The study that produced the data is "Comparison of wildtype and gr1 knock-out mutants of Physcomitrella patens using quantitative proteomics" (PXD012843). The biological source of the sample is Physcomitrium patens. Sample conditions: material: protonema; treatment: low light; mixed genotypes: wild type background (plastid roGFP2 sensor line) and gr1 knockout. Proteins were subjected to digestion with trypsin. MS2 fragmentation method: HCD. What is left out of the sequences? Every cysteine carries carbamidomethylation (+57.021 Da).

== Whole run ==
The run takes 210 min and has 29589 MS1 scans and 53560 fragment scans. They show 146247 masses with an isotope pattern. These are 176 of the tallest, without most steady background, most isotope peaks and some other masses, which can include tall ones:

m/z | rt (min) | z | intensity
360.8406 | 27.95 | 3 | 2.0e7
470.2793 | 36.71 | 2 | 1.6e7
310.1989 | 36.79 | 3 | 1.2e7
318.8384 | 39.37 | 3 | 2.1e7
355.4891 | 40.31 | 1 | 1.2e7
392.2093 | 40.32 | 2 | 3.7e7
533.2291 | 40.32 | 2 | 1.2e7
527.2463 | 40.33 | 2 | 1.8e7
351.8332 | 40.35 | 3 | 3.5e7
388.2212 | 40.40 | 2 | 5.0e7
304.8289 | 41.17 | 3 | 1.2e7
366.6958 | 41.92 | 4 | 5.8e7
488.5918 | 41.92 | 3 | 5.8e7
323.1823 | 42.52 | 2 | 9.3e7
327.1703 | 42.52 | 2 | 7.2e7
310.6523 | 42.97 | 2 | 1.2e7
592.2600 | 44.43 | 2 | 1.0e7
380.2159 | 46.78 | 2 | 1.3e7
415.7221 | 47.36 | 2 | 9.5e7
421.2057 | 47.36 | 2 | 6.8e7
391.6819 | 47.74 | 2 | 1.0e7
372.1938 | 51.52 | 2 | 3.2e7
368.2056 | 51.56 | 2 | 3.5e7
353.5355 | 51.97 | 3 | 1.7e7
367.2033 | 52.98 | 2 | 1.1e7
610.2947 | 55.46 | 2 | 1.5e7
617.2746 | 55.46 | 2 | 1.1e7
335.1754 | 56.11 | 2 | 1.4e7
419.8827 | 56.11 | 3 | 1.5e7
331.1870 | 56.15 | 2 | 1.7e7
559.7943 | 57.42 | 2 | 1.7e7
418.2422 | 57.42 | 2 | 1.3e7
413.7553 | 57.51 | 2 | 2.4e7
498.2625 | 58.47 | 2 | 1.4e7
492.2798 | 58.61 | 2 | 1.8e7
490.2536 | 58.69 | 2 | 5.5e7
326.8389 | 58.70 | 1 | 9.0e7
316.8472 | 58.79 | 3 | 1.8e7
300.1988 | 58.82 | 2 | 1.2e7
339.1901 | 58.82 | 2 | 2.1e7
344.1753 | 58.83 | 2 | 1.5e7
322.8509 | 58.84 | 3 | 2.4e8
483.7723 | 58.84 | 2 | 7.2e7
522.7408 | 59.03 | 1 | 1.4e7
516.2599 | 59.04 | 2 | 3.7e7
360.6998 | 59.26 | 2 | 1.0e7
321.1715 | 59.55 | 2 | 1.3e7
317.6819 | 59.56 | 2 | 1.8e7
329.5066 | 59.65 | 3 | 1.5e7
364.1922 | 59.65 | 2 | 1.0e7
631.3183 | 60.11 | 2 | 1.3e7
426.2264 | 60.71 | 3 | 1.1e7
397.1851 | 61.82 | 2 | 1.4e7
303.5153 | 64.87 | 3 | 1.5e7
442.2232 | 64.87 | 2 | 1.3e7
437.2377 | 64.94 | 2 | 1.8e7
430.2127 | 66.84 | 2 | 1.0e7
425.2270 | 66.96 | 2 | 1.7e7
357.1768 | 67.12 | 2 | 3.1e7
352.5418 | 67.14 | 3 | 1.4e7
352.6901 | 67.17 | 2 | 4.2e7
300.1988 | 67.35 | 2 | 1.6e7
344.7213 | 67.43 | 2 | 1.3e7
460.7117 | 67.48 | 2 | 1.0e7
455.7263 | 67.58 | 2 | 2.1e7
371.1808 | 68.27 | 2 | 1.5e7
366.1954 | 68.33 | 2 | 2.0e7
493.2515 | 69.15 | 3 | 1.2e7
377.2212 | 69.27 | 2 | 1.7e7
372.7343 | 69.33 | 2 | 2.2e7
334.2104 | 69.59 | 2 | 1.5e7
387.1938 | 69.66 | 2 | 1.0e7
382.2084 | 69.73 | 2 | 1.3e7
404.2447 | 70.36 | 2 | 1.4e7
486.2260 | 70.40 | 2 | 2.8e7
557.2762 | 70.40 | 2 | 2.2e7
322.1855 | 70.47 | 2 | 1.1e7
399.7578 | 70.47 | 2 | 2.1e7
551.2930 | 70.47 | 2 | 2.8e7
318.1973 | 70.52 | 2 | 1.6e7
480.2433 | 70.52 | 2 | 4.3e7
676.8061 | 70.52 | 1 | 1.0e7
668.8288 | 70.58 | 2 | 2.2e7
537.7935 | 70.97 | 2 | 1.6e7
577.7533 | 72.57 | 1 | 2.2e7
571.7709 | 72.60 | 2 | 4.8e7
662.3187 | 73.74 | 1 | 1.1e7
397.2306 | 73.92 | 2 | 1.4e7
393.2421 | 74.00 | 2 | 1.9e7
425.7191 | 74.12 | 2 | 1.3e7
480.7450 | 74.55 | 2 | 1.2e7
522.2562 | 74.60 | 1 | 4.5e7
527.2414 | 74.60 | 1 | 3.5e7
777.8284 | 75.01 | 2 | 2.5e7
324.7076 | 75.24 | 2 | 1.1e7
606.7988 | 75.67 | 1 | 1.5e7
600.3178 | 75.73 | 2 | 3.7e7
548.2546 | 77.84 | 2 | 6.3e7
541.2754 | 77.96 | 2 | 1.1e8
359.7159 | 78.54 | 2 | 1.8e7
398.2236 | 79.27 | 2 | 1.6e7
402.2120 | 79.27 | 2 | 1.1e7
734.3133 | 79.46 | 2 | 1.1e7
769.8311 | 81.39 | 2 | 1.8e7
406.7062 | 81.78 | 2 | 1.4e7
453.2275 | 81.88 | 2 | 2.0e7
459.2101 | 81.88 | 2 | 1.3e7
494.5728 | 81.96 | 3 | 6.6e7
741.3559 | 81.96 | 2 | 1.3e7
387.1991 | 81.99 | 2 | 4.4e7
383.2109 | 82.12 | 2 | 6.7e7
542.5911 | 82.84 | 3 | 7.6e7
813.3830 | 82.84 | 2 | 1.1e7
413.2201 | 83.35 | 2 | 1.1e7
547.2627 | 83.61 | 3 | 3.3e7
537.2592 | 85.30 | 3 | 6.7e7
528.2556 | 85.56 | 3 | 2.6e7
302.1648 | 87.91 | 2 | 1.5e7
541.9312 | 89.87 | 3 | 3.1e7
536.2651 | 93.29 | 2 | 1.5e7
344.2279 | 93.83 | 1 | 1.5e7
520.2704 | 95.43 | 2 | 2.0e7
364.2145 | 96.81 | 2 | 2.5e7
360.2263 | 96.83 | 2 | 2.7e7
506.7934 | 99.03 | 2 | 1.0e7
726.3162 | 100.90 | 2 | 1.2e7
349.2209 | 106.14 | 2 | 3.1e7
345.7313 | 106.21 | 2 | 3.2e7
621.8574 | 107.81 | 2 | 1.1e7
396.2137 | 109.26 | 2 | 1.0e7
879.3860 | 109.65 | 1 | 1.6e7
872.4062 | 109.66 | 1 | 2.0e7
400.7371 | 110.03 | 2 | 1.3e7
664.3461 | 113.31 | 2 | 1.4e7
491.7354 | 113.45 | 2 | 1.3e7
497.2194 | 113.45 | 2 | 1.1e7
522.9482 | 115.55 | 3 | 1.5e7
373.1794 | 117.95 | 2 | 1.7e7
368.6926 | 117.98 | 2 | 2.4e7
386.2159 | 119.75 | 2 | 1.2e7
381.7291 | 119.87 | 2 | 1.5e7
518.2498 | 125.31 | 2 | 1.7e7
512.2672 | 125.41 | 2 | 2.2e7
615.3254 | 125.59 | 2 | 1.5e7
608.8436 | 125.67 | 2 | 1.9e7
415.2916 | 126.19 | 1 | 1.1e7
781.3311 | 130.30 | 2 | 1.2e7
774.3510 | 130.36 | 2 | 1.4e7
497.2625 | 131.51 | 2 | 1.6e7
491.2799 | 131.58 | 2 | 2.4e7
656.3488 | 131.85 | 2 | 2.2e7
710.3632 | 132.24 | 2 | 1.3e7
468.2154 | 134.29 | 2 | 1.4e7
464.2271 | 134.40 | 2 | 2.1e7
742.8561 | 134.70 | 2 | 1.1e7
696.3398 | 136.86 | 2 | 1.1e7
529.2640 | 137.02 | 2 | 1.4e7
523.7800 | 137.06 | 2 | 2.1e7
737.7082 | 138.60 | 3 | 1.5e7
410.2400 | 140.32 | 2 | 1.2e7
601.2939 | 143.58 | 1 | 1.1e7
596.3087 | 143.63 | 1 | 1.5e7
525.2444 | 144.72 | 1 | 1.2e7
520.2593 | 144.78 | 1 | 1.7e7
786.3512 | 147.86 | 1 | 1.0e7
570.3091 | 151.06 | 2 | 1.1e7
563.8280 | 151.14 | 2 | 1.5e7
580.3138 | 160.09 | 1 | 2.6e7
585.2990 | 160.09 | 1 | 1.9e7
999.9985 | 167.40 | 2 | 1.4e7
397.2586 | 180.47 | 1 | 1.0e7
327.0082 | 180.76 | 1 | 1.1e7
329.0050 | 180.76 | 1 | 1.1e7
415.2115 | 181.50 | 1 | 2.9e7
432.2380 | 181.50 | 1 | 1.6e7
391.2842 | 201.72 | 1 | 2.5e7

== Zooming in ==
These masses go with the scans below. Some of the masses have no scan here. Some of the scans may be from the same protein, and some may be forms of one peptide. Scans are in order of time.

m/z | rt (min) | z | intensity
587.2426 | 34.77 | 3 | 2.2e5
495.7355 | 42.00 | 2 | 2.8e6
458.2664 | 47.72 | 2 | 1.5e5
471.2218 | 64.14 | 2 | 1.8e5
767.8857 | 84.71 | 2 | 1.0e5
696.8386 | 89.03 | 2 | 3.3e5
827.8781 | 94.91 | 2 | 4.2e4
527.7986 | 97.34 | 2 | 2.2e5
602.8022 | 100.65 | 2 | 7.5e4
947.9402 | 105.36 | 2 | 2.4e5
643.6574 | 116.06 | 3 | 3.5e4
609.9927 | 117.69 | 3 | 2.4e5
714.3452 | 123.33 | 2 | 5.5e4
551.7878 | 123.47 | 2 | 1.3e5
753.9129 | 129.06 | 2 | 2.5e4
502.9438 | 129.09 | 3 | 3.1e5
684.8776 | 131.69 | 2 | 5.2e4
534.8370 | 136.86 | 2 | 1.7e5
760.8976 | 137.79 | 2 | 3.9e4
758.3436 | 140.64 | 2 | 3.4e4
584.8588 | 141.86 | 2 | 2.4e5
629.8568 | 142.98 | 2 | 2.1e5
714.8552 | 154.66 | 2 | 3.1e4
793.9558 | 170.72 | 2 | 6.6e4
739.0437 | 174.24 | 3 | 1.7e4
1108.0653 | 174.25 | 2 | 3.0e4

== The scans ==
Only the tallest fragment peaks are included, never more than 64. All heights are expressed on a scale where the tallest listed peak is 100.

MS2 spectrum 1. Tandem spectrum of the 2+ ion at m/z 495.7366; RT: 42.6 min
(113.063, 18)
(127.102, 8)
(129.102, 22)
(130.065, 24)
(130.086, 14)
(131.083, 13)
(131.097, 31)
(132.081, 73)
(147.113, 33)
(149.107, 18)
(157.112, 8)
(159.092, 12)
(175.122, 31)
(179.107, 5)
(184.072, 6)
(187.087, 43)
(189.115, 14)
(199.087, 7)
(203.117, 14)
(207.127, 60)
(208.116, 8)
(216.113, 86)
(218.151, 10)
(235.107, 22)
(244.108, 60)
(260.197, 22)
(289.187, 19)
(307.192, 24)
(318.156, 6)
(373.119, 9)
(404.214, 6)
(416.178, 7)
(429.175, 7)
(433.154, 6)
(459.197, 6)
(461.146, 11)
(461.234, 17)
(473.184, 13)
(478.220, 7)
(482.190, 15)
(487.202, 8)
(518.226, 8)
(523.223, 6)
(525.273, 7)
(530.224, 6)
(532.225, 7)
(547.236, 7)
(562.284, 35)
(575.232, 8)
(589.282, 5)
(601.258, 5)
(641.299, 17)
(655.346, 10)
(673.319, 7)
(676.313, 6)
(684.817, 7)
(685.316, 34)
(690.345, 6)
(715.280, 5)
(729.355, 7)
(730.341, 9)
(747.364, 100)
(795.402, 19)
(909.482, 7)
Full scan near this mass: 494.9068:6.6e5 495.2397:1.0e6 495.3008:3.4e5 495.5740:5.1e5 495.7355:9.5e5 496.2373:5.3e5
Peak assignments: 129.102 [y1-H2O] | 130.086 [y1-NH3] | 147.113 [y1] | 159.092 [Imm-W] | 216.113 [a2] | 218.151 [y2] | 244.108 [b2] | 289.187 [y3] | 404.214 [y4] | 461.234 [y5] | 562.284 [y6] | 673.319 [y7-NH3] | 690.345 [y7] | 729.355 [y8-H2O] | 730.341 [y8-NH3] | 747.364 [y8]
Best match: GWGQTGDAAK (99%)

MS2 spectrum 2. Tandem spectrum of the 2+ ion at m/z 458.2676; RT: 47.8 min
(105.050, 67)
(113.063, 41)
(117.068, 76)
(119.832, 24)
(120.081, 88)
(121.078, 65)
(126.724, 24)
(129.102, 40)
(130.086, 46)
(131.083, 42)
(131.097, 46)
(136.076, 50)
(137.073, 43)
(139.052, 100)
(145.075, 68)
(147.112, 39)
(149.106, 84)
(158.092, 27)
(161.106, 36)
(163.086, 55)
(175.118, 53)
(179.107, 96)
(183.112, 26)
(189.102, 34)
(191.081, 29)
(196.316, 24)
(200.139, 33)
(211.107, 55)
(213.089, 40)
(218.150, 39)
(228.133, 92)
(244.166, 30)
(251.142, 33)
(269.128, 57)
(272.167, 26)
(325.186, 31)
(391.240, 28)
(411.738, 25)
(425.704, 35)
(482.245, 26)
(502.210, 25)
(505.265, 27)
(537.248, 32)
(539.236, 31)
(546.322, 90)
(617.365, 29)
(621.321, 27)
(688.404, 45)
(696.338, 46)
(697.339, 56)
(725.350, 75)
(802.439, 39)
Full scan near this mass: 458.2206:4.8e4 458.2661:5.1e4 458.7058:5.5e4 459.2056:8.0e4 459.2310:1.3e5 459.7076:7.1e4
Peak assignments: 129.102 [y1-H2O] | 130.086 [y1-NH3] | 147.112 [y1] | 200.139 [a2] | 211.107 [b2-NH3] | 218.150 [y2] | 228.133 [b2] | 546.322 [y6] | 617.365 [y7] | 688.404 [y8] | 802.439 [y9]
Best match: LNAAGSAIAK (95%)

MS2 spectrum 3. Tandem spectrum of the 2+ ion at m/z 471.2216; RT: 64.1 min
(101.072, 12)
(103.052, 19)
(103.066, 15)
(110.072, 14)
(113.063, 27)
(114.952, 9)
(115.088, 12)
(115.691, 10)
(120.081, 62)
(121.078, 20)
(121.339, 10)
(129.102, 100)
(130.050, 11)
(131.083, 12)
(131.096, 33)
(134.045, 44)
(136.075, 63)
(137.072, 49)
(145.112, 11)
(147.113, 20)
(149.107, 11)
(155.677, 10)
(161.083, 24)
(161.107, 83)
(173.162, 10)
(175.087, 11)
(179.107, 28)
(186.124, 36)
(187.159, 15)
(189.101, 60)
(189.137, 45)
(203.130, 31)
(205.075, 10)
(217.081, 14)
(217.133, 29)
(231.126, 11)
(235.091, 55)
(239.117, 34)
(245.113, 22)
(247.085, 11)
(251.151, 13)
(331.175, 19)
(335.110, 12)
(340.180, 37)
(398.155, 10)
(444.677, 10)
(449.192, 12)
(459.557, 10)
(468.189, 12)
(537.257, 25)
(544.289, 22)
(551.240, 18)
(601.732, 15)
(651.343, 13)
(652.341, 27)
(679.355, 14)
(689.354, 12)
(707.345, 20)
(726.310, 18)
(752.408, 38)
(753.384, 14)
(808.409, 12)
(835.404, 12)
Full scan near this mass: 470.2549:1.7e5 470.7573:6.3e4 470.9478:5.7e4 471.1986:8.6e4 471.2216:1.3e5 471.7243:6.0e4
Peak assignments: 120.081 [Imm-F] | 134.045 [y1] | 136.075 [Imm-Y] | 186.124 [b2] | 217.081 [y2-H2O] | 235.091 [y2] | 398.155 [y3] | 544.289 [b6] | 679.355 [a7] | 707.345 [b7] | 808.409 [b8]
Best match: GKGPGFYTD (95%)

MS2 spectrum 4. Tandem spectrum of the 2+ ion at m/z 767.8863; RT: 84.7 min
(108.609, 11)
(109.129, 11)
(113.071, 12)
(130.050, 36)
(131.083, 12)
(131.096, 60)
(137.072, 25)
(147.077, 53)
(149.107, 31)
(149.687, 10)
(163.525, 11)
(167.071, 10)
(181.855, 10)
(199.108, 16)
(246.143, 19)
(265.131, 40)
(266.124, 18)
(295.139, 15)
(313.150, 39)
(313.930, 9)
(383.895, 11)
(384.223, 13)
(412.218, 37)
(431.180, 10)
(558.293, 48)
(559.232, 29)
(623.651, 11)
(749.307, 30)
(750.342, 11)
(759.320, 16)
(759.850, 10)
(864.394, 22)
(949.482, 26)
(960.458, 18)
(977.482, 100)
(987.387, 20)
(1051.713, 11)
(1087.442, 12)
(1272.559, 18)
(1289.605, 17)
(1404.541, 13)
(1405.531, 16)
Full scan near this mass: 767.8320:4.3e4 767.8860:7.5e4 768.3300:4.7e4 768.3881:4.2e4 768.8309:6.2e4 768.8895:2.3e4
Peak assignments: 130.050 [y1-NH3] | 147.077 [y1] | 246.143 [y2] | 266.124 [b2] | 295.139 [int PTN-H2O] | 313.150 [int PTN] | 412.218 [int PTNV] | 558.293 [y5] | 750.342 [b6] | 864.394 [b7] | 949.482 [a8] | 960.458 [b8-NH3] | 977.482 [b8] | 1289.605 [b11]
Best match: HQLQQDNLPTNVQ (99%)

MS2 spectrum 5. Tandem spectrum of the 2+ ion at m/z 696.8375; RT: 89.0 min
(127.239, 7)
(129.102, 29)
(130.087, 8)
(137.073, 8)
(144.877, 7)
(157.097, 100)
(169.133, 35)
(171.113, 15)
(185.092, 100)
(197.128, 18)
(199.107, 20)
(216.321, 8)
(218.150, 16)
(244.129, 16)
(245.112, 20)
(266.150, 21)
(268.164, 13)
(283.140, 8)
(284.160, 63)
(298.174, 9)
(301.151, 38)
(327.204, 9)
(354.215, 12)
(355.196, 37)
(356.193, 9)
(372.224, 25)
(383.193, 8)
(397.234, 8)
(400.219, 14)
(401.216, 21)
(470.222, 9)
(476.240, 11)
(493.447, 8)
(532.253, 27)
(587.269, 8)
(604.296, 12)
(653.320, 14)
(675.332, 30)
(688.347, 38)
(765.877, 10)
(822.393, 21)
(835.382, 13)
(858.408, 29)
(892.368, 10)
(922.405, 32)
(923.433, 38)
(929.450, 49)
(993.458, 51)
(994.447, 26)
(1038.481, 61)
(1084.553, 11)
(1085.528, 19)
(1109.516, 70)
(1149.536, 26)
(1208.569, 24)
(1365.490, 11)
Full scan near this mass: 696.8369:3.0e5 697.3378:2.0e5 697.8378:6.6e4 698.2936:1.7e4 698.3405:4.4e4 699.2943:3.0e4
Peak assignments: 129.102 [y1-H2O] | 130.087 [y1-NH3] | 157.097 [a2] | 169.133 [int PV-CO] | 171.113 [int VA] | 185.092 [b2] | 197.128 [int PV] | 218.150 [y2] | 266.150 [b3-H2O] | 268.164 [int PVA] | 284.160 [b3] | 327.204 [a4] | 355.196 [b4] | 383.193 [int PVAD] | 470.222 [b5] | 476.240 [y4] | 587.269 [y5-NH3] | 604.296 [y5] | 653.320 [y12++] | 675.332 [y6] | 822.393 [y7] | 923.433 [y8] | 1038.481 [y9] | 1109.516 [y10] | 1208.569 [y11]
Best match: SPVADTFAQEEAK (99%)

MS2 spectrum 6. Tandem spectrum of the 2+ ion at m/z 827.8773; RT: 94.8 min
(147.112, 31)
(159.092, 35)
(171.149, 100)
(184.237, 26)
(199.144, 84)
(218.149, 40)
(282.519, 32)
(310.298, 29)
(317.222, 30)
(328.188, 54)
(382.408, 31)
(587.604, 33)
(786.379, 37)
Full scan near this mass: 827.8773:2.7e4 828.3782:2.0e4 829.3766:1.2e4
Peak assignments: 147.112 [y1] | 159.092 [Imm-W] | 171.149 [a2] | 199.144 [b2] | 218.149 [y2] | 317.222 [y3] | 328.188 [b3] | 786.379 [b7]
Best match: VVEWSANM(ox)M(ox)EEVAK (90%)

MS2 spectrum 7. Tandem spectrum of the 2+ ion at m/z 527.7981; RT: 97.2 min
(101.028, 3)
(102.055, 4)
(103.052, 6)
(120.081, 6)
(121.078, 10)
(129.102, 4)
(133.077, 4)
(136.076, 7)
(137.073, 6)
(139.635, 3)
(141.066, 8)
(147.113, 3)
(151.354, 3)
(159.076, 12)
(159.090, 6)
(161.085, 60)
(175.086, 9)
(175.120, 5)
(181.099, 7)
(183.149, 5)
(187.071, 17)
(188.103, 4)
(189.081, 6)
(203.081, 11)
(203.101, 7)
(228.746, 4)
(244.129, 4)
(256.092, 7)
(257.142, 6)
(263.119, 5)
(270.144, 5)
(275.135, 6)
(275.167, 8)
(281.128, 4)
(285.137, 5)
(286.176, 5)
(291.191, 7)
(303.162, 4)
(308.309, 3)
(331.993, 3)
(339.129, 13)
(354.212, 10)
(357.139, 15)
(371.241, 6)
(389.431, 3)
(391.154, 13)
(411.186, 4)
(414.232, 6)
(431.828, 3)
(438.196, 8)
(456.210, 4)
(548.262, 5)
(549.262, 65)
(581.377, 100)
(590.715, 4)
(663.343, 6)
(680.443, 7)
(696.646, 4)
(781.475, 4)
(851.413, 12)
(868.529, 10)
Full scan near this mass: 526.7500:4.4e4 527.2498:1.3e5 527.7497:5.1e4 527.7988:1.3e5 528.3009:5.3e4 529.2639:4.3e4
Peak assignments: 102.055 [Imm-E] | 159.076 [a2] | 175.120 [y1] | 187.071 [b2] | 256.092 [b3-H2O] | 291.191 [y5++] | 354.212 [y3-NH3] | 357.139 [b4-H2O] | 371.241 [y3] | 456.210 [b5-H2O] | 581.377 [y5] | 680.443 [y6] | 868.529 [y8]
Best match: GESTVPLPVR (99%)

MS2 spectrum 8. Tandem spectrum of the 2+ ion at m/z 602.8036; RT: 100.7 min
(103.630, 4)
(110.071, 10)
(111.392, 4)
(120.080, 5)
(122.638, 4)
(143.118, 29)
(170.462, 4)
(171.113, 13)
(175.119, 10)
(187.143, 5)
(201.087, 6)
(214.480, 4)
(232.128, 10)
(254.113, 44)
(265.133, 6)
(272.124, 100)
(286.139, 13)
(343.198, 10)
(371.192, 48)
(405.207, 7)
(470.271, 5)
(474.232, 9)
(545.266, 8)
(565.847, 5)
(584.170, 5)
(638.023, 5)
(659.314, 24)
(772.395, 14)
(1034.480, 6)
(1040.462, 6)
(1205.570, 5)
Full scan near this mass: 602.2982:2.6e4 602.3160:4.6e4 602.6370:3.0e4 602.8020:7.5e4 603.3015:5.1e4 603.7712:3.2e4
Peak assignments: 120.080 [Imm-F] | 143.118 [a2] | 171.113 [b2] | 175.119 [y1] | 286.139 [b3] | 474.232 [y4] | 545.266 [y5] | 659.314 [y6] | 772.395 [y7] | 1034.480 [y9]
Best match: VADFINAPSDR (99%)

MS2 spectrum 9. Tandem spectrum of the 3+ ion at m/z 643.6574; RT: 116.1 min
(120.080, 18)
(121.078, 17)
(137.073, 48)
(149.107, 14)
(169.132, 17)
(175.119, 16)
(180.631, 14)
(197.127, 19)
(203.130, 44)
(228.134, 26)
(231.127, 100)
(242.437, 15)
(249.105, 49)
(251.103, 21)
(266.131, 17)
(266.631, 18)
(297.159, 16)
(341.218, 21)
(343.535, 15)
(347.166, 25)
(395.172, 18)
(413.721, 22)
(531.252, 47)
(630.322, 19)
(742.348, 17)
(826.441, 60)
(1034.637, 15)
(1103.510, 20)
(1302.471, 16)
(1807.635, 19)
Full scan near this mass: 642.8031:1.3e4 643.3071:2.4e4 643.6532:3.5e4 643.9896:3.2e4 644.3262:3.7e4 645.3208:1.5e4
Peak assignments: 120.080 [Imm-F] | 175.119 [y1] | 266.131 [y5++] | 413.721 [y8++] | 531.252 [y5] | 630.322 [y6] | 826.441 [y8] | 1103.510 [b11]
Best match: KFGATDGPTPMPVVPGSDR (60%)

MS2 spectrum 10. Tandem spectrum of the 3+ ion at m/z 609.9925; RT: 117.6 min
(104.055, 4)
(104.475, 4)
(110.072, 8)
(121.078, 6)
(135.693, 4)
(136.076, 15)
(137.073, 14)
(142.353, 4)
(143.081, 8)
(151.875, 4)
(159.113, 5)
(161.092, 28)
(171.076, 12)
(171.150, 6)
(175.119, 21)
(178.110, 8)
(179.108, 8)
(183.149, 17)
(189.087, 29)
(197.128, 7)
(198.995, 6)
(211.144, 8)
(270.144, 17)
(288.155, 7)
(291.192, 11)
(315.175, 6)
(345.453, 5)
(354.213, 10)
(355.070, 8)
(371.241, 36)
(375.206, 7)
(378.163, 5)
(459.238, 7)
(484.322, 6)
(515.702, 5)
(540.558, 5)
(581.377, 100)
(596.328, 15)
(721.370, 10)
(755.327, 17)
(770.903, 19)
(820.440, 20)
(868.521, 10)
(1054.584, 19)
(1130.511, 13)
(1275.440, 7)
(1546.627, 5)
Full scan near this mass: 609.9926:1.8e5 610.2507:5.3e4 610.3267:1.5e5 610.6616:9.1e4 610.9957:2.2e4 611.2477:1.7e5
Compared with scan 7, this peptide measures about 773.37 Da heavier. Shared peaks include that scan's y1, y3, y5, y5++ and y8.
Peak assignments: 110.072 [Imm-H] | 136.076 [Imm-Y] | 161.092 [a2] | 171.076 [b2-H2O] | 175.119 [y1] | 183.149 [int PL-CO] | 189.087 [b2] | 197.128 [int VP] | 211.144 [int PL] | 270.144 [b3-H2O] | 288.155 [b3] | 291.192 [y5++] | 354.213 [y3-NH3] | 371.241 [y3] | 484.322 [y4] | 581.377 [y5] | 596.328 [y11++] | 721.370 [y13++] | 770.903 [y14++] | 820.440 [y15++] | 868.521 [y8] | 1054.584 [y10] | 1130.511 [b11-H2O]
Best match: TSVVSYHGESTVPLPVR (99%)

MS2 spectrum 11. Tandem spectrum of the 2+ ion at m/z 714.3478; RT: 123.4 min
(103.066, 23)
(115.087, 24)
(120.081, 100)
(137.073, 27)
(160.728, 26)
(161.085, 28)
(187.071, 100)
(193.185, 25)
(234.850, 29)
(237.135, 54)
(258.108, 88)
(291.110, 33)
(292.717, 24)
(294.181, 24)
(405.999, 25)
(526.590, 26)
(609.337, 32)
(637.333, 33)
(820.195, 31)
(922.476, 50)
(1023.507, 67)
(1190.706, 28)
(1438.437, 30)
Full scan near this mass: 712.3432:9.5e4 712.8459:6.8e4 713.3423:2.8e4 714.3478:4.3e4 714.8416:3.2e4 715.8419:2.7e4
Peak assignments: 120.081 [Imm-F] | 187.071 [b2] | 258.108 [b3] | 294.181 [y2] | 637.333 [y5] | 1023.507 [y9]
Best match: GEAFTGDLNTQFK (99%)

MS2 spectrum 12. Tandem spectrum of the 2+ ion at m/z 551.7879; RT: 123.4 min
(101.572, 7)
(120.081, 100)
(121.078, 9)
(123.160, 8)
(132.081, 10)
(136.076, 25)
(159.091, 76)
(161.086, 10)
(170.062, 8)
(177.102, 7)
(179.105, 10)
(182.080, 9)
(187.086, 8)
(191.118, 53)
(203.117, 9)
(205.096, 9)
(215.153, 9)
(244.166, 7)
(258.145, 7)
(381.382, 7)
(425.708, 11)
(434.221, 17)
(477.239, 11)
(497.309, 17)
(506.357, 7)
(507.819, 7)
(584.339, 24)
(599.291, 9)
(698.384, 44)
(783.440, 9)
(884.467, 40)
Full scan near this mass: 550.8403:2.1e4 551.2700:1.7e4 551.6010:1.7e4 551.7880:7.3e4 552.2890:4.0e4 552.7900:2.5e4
Peak assignments: 120.081 [Imm-F] | 159.091 [Imm-W] | 191.118 [a2] | 244.166 [y2] | 434.221 [y8-NH3++] | 497.309 [y5] | 584.339 [y6] | 698.384 [y7] | 884.467 [y8]
Best match: AFWNSPVGPK (99%)

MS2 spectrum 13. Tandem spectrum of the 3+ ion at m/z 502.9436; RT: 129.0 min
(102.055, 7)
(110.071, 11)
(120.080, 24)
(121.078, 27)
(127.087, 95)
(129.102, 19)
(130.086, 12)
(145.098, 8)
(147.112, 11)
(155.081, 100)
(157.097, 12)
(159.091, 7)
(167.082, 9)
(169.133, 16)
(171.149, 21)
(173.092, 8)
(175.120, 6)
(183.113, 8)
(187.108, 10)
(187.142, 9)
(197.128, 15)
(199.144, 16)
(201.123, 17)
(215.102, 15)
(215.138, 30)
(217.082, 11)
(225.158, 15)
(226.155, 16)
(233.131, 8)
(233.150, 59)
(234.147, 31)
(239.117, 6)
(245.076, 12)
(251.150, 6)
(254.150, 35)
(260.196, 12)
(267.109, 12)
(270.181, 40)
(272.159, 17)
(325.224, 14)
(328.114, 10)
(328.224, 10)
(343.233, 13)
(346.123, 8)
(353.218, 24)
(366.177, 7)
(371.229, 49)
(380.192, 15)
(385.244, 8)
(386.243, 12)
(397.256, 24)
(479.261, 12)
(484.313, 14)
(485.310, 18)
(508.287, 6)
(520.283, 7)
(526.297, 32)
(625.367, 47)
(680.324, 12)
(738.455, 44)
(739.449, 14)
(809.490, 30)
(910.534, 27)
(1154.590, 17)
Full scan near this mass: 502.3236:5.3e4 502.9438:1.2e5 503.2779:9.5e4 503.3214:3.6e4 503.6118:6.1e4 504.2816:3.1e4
Peak assignments: 102.055 [Imm-E] | 110.071 [Imm-H] | 127.087 [a2] | 129.102 [y1-H2O] | 130.086 [y1-NH3] | 145.098 [int TA-CO] | 147.112 [y1] | 155.081 [b2] | 169.133 [int PV-CO] | 171.149 [int VV-CO] | 173.092 [int TA] | 187.108 [int VD-CO] | 197.128 [int PV] | 199.144 [int VV] | 215.102 [int VD] | 217.082 [int DE-CO] | 226.155 [a3] | 245.076 [int DE] | 251.150 [int HL] | 254.150 [b3] | 260.196 [y2] | 267.109 [int EH] | 325.224 [a4] | 328.114 [int DET-H2O] | 346.123 [int DET] | 353.218 [b4] | 366.177 [int VEH] | 380.192 [int EHL] | 385.244 [int TALV] | 397.256 [y3] | 479.261 [int LVEH] | 508.287 [y4-H2O] | 526.297 [y4] | 625.367 [y5] | 680.324 [b7-H2O] | 738.455 [y6] | 809.490 [y7] | 910.534 [y8] | 1154.590 [y10]
Best match: GPVVDETALVEHLK (99%)

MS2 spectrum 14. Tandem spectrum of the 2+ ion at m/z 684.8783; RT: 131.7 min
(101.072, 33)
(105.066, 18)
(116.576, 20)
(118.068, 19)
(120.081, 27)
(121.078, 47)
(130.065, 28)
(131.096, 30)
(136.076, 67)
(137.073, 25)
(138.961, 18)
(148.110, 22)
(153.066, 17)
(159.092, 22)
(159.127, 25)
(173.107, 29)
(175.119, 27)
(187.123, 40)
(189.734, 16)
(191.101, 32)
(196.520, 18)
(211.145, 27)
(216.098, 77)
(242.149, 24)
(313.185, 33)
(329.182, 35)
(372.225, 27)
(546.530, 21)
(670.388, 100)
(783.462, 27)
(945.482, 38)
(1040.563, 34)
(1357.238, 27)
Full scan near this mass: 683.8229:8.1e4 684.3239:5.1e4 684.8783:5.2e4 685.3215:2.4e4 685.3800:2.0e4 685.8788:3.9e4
Peak assignments: 101.072 [Imm-Q] | 175.119 [y1] | 216.098 [b2] | 329.182 [b3] | 670.388 [y6]
Best match: SQLEQIPGLVER (90%)

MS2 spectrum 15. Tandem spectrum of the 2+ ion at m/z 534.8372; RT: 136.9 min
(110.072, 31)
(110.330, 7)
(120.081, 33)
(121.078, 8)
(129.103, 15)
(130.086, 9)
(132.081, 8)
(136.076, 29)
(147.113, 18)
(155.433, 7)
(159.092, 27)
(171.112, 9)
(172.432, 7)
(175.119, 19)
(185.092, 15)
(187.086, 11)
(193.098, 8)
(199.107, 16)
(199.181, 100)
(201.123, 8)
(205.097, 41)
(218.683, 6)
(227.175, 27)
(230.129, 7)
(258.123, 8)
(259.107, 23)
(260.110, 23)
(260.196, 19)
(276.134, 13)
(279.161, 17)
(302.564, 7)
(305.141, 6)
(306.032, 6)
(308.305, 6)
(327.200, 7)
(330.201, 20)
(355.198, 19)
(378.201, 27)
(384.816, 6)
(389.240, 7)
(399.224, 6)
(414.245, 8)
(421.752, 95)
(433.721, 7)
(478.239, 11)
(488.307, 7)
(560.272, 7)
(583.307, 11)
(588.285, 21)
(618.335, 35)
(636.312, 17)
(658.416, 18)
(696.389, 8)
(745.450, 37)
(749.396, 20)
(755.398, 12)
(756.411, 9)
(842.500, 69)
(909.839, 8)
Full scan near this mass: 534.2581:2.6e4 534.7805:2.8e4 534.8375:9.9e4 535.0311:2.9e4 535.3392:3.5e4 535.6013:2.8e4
Peak assignments: 129.103 [y1-H2O] | 130.086 [y1-NH3] | 147.113 [y1] | 199.181 [a2] | 227.175 [b2] | 260.196 [y2] | 355.198 [int LPSG] | 389.240 [y3] | 399.224 [int GLVE] | 421.752 [y8++] | 488.307 [y4] | 583.307 [int PSGLVE] | 658.416 [y6] | 745.450 [y7] | 842.500 [y8]
Best match: ILPSGLVELK (99%)

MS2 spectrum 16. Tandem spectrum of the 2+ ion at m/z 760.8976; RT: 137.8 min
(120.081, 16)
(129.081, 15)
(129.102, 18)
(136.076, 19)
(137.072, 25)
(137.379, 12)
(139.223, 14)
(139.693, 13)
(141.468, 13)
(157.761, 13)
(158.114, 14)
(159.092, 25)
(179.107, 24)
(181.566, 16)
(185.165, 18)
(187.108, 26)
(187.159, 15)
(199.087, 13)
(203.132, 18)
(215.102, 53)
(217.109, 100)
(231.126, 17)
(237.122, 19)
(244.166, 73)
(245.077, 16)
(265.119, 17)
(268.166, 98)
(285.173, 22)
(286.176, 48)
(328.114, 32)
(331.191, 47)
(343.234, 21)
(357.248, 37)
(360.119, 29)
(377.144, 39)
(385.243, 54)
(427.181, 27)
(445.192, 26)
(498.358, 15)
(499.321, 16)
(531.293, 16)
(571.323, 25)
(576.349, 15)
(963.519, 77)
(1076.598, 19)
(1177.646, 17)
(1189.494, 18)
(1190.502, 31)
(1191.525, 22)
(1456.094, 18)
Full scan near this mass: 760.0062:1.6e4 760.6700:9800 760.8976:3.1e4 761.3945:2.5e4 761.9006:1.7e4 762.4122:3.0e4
Peak assignments: 129.102 [y1-H2O] | 136.076 [Imm-Y] | 187.108 [a2] | 215.102 [b2] | 244.166 [y2] | 343.234 [y3] | 427.181 [b4-H2O] | 445.192 [b4] | 499.321 [y5] | 963.519 [y9] | 1076.598 [y10] | 1177.646 [y11]
Best match: VDETISYVDGVVPK (99%)

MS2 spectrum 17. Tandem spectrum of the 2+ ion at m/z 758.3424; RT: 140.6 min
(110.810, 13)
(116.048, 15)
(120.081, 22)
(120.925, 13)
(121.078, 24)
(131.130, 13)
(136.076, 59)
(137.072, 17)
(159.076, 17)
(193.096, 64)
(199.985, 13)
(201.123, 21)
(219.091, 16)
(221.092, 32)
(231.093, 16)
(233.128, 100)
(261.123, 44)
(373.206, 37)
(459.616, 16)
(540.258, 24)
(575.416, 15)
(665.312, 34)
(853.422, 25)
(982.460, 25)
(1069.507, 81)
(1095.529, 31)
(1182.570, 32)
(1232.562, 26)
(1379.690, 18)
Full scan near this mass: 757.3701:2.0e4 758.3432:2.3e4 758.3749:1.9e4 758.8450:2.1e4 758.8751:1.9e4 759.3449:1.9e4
Peak assignments: 120.081 [Imm-F] | 136.076 [Imm-Y] | 159.076 [a2] | 540.258 [y4] | 665.312 [y11++] | 853.422 [y7] | 982.460 [y8] | 1069.507 [y9] | 1232.562 [y10]
Best match: GEPYSEEAISFMR (99%)

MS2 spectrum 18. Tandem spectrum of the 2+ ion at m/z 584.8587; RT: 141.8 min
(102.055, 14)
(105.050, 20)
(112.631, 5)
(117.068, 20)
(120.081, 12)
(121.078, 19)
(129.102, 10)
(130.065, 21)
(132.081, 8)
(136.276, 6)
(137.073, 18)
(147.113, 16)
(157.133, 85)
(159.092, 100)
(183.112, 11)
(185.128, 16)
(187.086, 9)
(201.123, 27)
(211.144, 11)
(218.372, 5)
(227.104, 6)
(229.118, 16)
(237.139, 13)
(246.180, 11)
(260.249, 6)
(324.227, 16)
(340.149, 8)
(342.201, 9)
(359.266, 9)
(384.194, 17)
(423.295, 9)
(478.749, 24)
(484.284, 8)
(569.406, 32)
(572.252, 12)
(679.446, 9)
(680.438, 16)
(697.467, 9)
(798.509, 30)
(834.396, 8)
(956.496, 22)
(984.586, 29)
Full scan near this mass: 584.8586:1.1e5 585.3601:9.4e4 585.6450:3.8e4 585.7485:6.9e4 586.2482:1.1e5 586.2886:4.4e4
Peak assignments: 129.102 [y1-H2O] | 147.113 [y1] | 157.133 [a2] | 159.092 [Imm-W] | 185.128 [b2] | 211.144 [int PI] | 246.180 [y2] | 324.227 [int PIL] | 359.266 [y3] | 423.295 [int PILV] | 484.284 [y8-NH3++] | 569.406 [y5] | 680.438 [y6-NH3] | 697.467 [y6] | 798.509 [y7] | 984.586 [y8]
Best match: AIWTQPILVK (99%)

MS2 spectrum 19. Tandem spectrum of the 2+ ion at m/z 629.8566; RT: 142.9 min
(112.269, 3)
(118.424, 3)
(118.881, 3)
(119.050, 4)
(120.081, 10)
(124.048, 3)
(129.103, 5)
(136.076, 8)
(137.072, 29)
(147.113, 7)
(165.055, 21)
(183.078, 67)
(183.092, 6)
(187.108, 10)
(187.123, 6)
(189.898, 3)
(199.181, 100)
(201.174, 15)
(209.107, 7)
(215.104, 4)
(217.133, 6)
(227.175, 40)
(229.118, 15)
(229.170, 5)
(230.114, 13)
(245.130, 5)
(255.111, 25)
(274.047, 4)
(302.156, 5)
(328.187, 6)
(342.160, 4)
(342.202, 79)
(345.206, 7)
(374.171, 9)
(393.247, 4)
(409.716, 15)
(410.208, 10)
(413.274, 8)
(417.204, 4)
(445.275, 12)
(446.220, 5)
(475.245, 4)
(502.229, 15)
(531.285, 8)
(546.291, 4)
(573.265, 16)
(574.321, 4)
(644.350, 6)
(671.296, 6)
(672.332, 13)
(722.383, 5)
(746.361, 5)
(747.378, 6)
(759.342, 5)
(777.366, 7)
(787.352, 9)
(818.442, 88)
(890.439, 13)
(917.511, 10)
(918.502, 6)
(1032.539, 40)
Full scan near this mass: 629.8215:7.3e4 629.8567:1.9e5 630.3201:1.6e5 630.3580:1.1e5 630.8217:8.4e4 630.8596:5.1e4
Peak assignments: 120.081 [Imm-F] | 129.103 [y1-H2O] | 147.113 [y1] | 187.108 [int DV-CO] | 199.181 [a2] | 215.104 [int DV] | 217.133 [int PF-CO] | 227.175 [b2] | 229.118 [int ID] | 245.130 [int PF] | 328.187 [int IDV] | 342.202 [b3] | 374.171 [int PFE] | 409.716 [y7++] | 445.275 [y4] | 502.229 [int PFEQ] | 573.265 [int PFEQA] | 574.321 [y5] | 672.332 [int PFEQAV] | 818.442 [y7] | 917.511 [y8] | 1032.539 [y9]
Best match: LIDVPFEQAVK (99%)

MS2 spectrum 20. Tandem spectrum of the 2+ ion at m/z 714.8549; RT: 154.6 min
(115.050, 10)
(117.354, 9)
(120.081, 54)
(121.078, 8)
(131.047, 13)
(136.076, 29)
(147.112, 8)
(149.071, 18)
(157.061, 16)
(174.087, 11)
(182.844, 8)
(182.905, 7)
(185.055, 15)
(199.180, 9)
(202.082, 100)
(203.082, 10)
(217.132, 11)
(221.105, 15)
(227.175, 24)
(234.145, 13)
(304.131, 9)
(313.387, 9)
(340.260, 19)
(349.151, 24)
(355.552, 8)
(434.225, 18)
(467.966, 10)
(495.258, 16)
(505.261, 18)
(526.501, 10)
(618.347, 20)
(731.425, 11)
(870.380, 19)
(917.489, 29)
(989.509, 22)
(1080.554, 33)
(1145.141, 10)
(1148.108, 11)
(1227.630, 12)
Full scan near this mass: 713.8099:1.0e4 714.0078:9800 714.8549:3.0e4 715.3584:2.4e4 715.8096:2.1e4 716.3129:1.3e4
Peak assignments: 120.081 [Imm-F] | 136.076 [Imm-Y] | 147.112 [y1] | 174.087 [a2] | 185.055 [b2-NH3] | 199.180 [int LL-CO] | 202.082 [b2] | 227.175 [int LL] | 234.145 [y2] | 349.151 [b3] | 434.225 [y4] | 505.261 [y5] | 618.347 [y6] | 731.425 [y7] | 917.489 [y9] | 1080.554 [y10] | 1227.630 [y11]
Best match: SNFYDALLAAESK (99%)

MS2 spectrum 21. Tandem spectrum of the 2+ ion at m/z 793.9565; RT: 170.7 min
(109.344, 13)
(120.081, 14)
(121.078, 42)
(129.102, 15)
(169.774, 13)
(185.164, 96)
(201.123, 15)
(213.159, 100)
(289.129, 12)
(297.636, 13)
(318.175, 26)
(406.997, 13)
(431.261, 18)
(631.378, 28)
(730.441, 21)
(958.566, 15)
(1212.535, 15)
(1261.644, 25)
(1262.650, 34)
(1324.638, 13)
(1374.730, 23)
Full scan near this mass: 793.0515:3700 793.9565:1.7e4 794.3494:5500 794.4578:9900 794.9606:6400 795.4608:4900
Peak assignments: 129.102 [y1-H2O] | 185.164 [a2] | 201.123 [int LS] | 213.159 [b2] | 318.175 [y3] | 431.261 [y4] | 631.378 [y6] | 730.441 [y7] | 958.566 [y9] | 1261.644 [y12] | 1262.650 [y12 M+1] | 1374.730 [y13]
Best match: VILSTDDIVSLIGNK (99%)

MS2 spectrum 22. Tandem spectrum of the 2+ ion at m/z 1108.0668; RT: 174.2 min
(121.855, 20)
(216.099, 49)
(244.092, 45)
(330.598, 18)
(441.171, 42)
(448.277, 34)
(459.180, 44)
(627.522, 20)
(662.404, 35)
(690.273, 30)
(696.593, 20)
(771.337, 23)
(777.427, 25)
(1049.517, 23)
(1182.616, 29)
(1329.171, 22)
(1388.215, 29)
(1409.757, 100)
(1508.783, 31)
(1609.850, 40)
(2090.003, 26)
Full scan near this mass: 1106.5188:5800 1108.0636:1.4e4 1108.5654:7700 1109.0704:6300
Peak assignments: 216.099 [a2] | 244.092 [b2] | 441.171 [b4-H2O] | 448.277 [y4] | 459.180 [b4] | 662.404 [y6] | 690.273 [b6-NH3] | 777.427 [y7] | 1182.616 [y10] | 1409.757 [y13] | 1508.783 [y14] | 1609.850 [y15]
Best match: NENTFTVGGLYELDTLTTVK (90%)

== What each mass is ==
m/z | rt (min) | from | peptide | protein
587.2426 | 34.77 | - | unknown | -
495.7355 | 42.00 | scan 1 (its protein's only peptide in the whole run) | GWGQTGDAAK | Chlorophyll a-b binding protein, chloroplastic (A0A2K1IW94) (rests on one peptide)
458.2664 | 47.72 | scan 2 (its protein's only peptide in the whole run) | LNAAGSAIAK | RRM domain-containing protein (A9RML4) (rests on one peptide)
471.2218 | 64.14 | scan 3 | GKGPGFYTD | Uncharacterized protein (A9TKC4)
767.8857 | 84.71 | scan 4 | HQLQQDNLPTNVQ | FAD-binding FR-type domain-containing protein (A0A2K1IAC8)
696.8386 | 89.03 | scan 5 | SPVADTFAQEEAK | Ribonuclease (A9TJW2)
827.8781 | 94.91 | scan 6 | VVEWSANM(ox)M(ox)EEVAK | Ribonuclease (A9TJW2)
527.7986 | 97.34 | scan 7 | GESTVPLPVR | FAD-binding FR-type domain-containing protein (A0A2K1IAC8)
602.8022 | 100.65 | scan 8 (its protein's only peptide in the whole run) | VADFINAPSDR | cysteine desulfurase (A0A2K1III6) (rests on one peptide)
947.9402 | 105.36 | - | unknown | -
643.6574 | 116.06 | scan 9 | KFGATDGPTPMPVVPGSDR (uncertain) | Ribonuclease (A9TJW2), if the peptide is right
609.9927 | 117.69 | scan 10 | TSVVSYHGESTVPLPVR | FAD-binding FR-type domain-containing protein (A0A2K1IAC8)
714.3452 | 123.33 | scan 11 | GEAFTGDLNTQFK | Uncharacterized protein (A9TKC4)
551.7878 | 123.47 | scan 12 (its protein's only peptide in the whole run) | AFWNSPVGPK | Mitochondrial pyruvate carrier (A0A2K1JVL9) (rests on one peptide)
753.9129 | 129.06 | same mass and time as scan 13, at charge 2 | GPVVDETALVEHLK | glycerate dehydrogenase (A9RE03)
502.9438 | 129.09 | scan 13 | GPVVDETALVEHLK | glycerate dehydrogenase (A9RE03)
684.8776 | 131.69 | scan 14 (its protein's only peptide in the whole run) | SQLEQIPGLVER | Tubulin--tyrosine ligase-like protein 12 SET-like domain-containing protein (A0A2K1KGF1) (rests on one peptide)
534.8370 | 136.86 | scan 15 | ILPSGLVELK | FAD-binding FR-type domain-containing protein (A0A2K1IAC8)
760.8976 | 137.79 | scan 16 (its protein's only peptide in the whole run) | VDETISYVDGVVPK | Small rubber particle protein (A9TKW3) (rests on one peptide)
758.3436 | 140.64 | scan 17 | GEPYSEEAISFMR | Ribonuclease (A9TJW2)
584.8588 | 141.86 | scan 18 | AIWTQPILVK | FAD-binding FR-type domain-containing protein (A0A2K1IAC8)
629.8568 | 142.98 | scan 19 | LIDVPFEQAVK | FAD-binding FR-type domain-containing protein (A0A2K1IAC8)
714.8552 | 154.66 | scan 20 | SNFYDALLAAESK | Ribonuclease (A9TJW2)
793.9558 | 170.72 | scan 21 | VILSTDDIVSLIGNK | glycerate dehydrogenase (A9RE03)
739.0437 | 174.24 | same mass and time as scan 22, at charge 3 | NENTFTVGGLYELDTLTTVK | Uncharacterized protein (A9TKC4)
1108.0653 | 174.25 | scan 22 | NENTFTVGGLYELDTLTTVK | Uncharacterized protein (A9TKC4)

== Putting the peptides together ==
- Scans 3, 11 and 22: 3 peptides of Uncharacterized protein (LOC112292873, A9TKC4). These scans cover residues 2-10, 49-61 and 209-228 of its 276 residues.
- Scans 4, 7, 10, 15, 18 and 19: 6 peptides of FAD-binding FR-type domain-containing protein (LOC112278480, A0A2K1IAC8). These scans cover residues 35-51, 147-156, 239-249, 376-385 and 507-519 of its 767 residues.
- Scans 5, 6, 17 and 20: 4 peptides of Ribonuclease (LOC112289602, A9TJW2). These scans cover residues 221-233, 332-345, 534-546 and 627-639 of its 990 residues. Scan 9 may belong here too.
- Scans 13 and 21: 2 peptides of glycerate dehydrogenase (LOC112294925, A9RE03). These scans cover residues 49-63 and 275-288 of its 385 residues.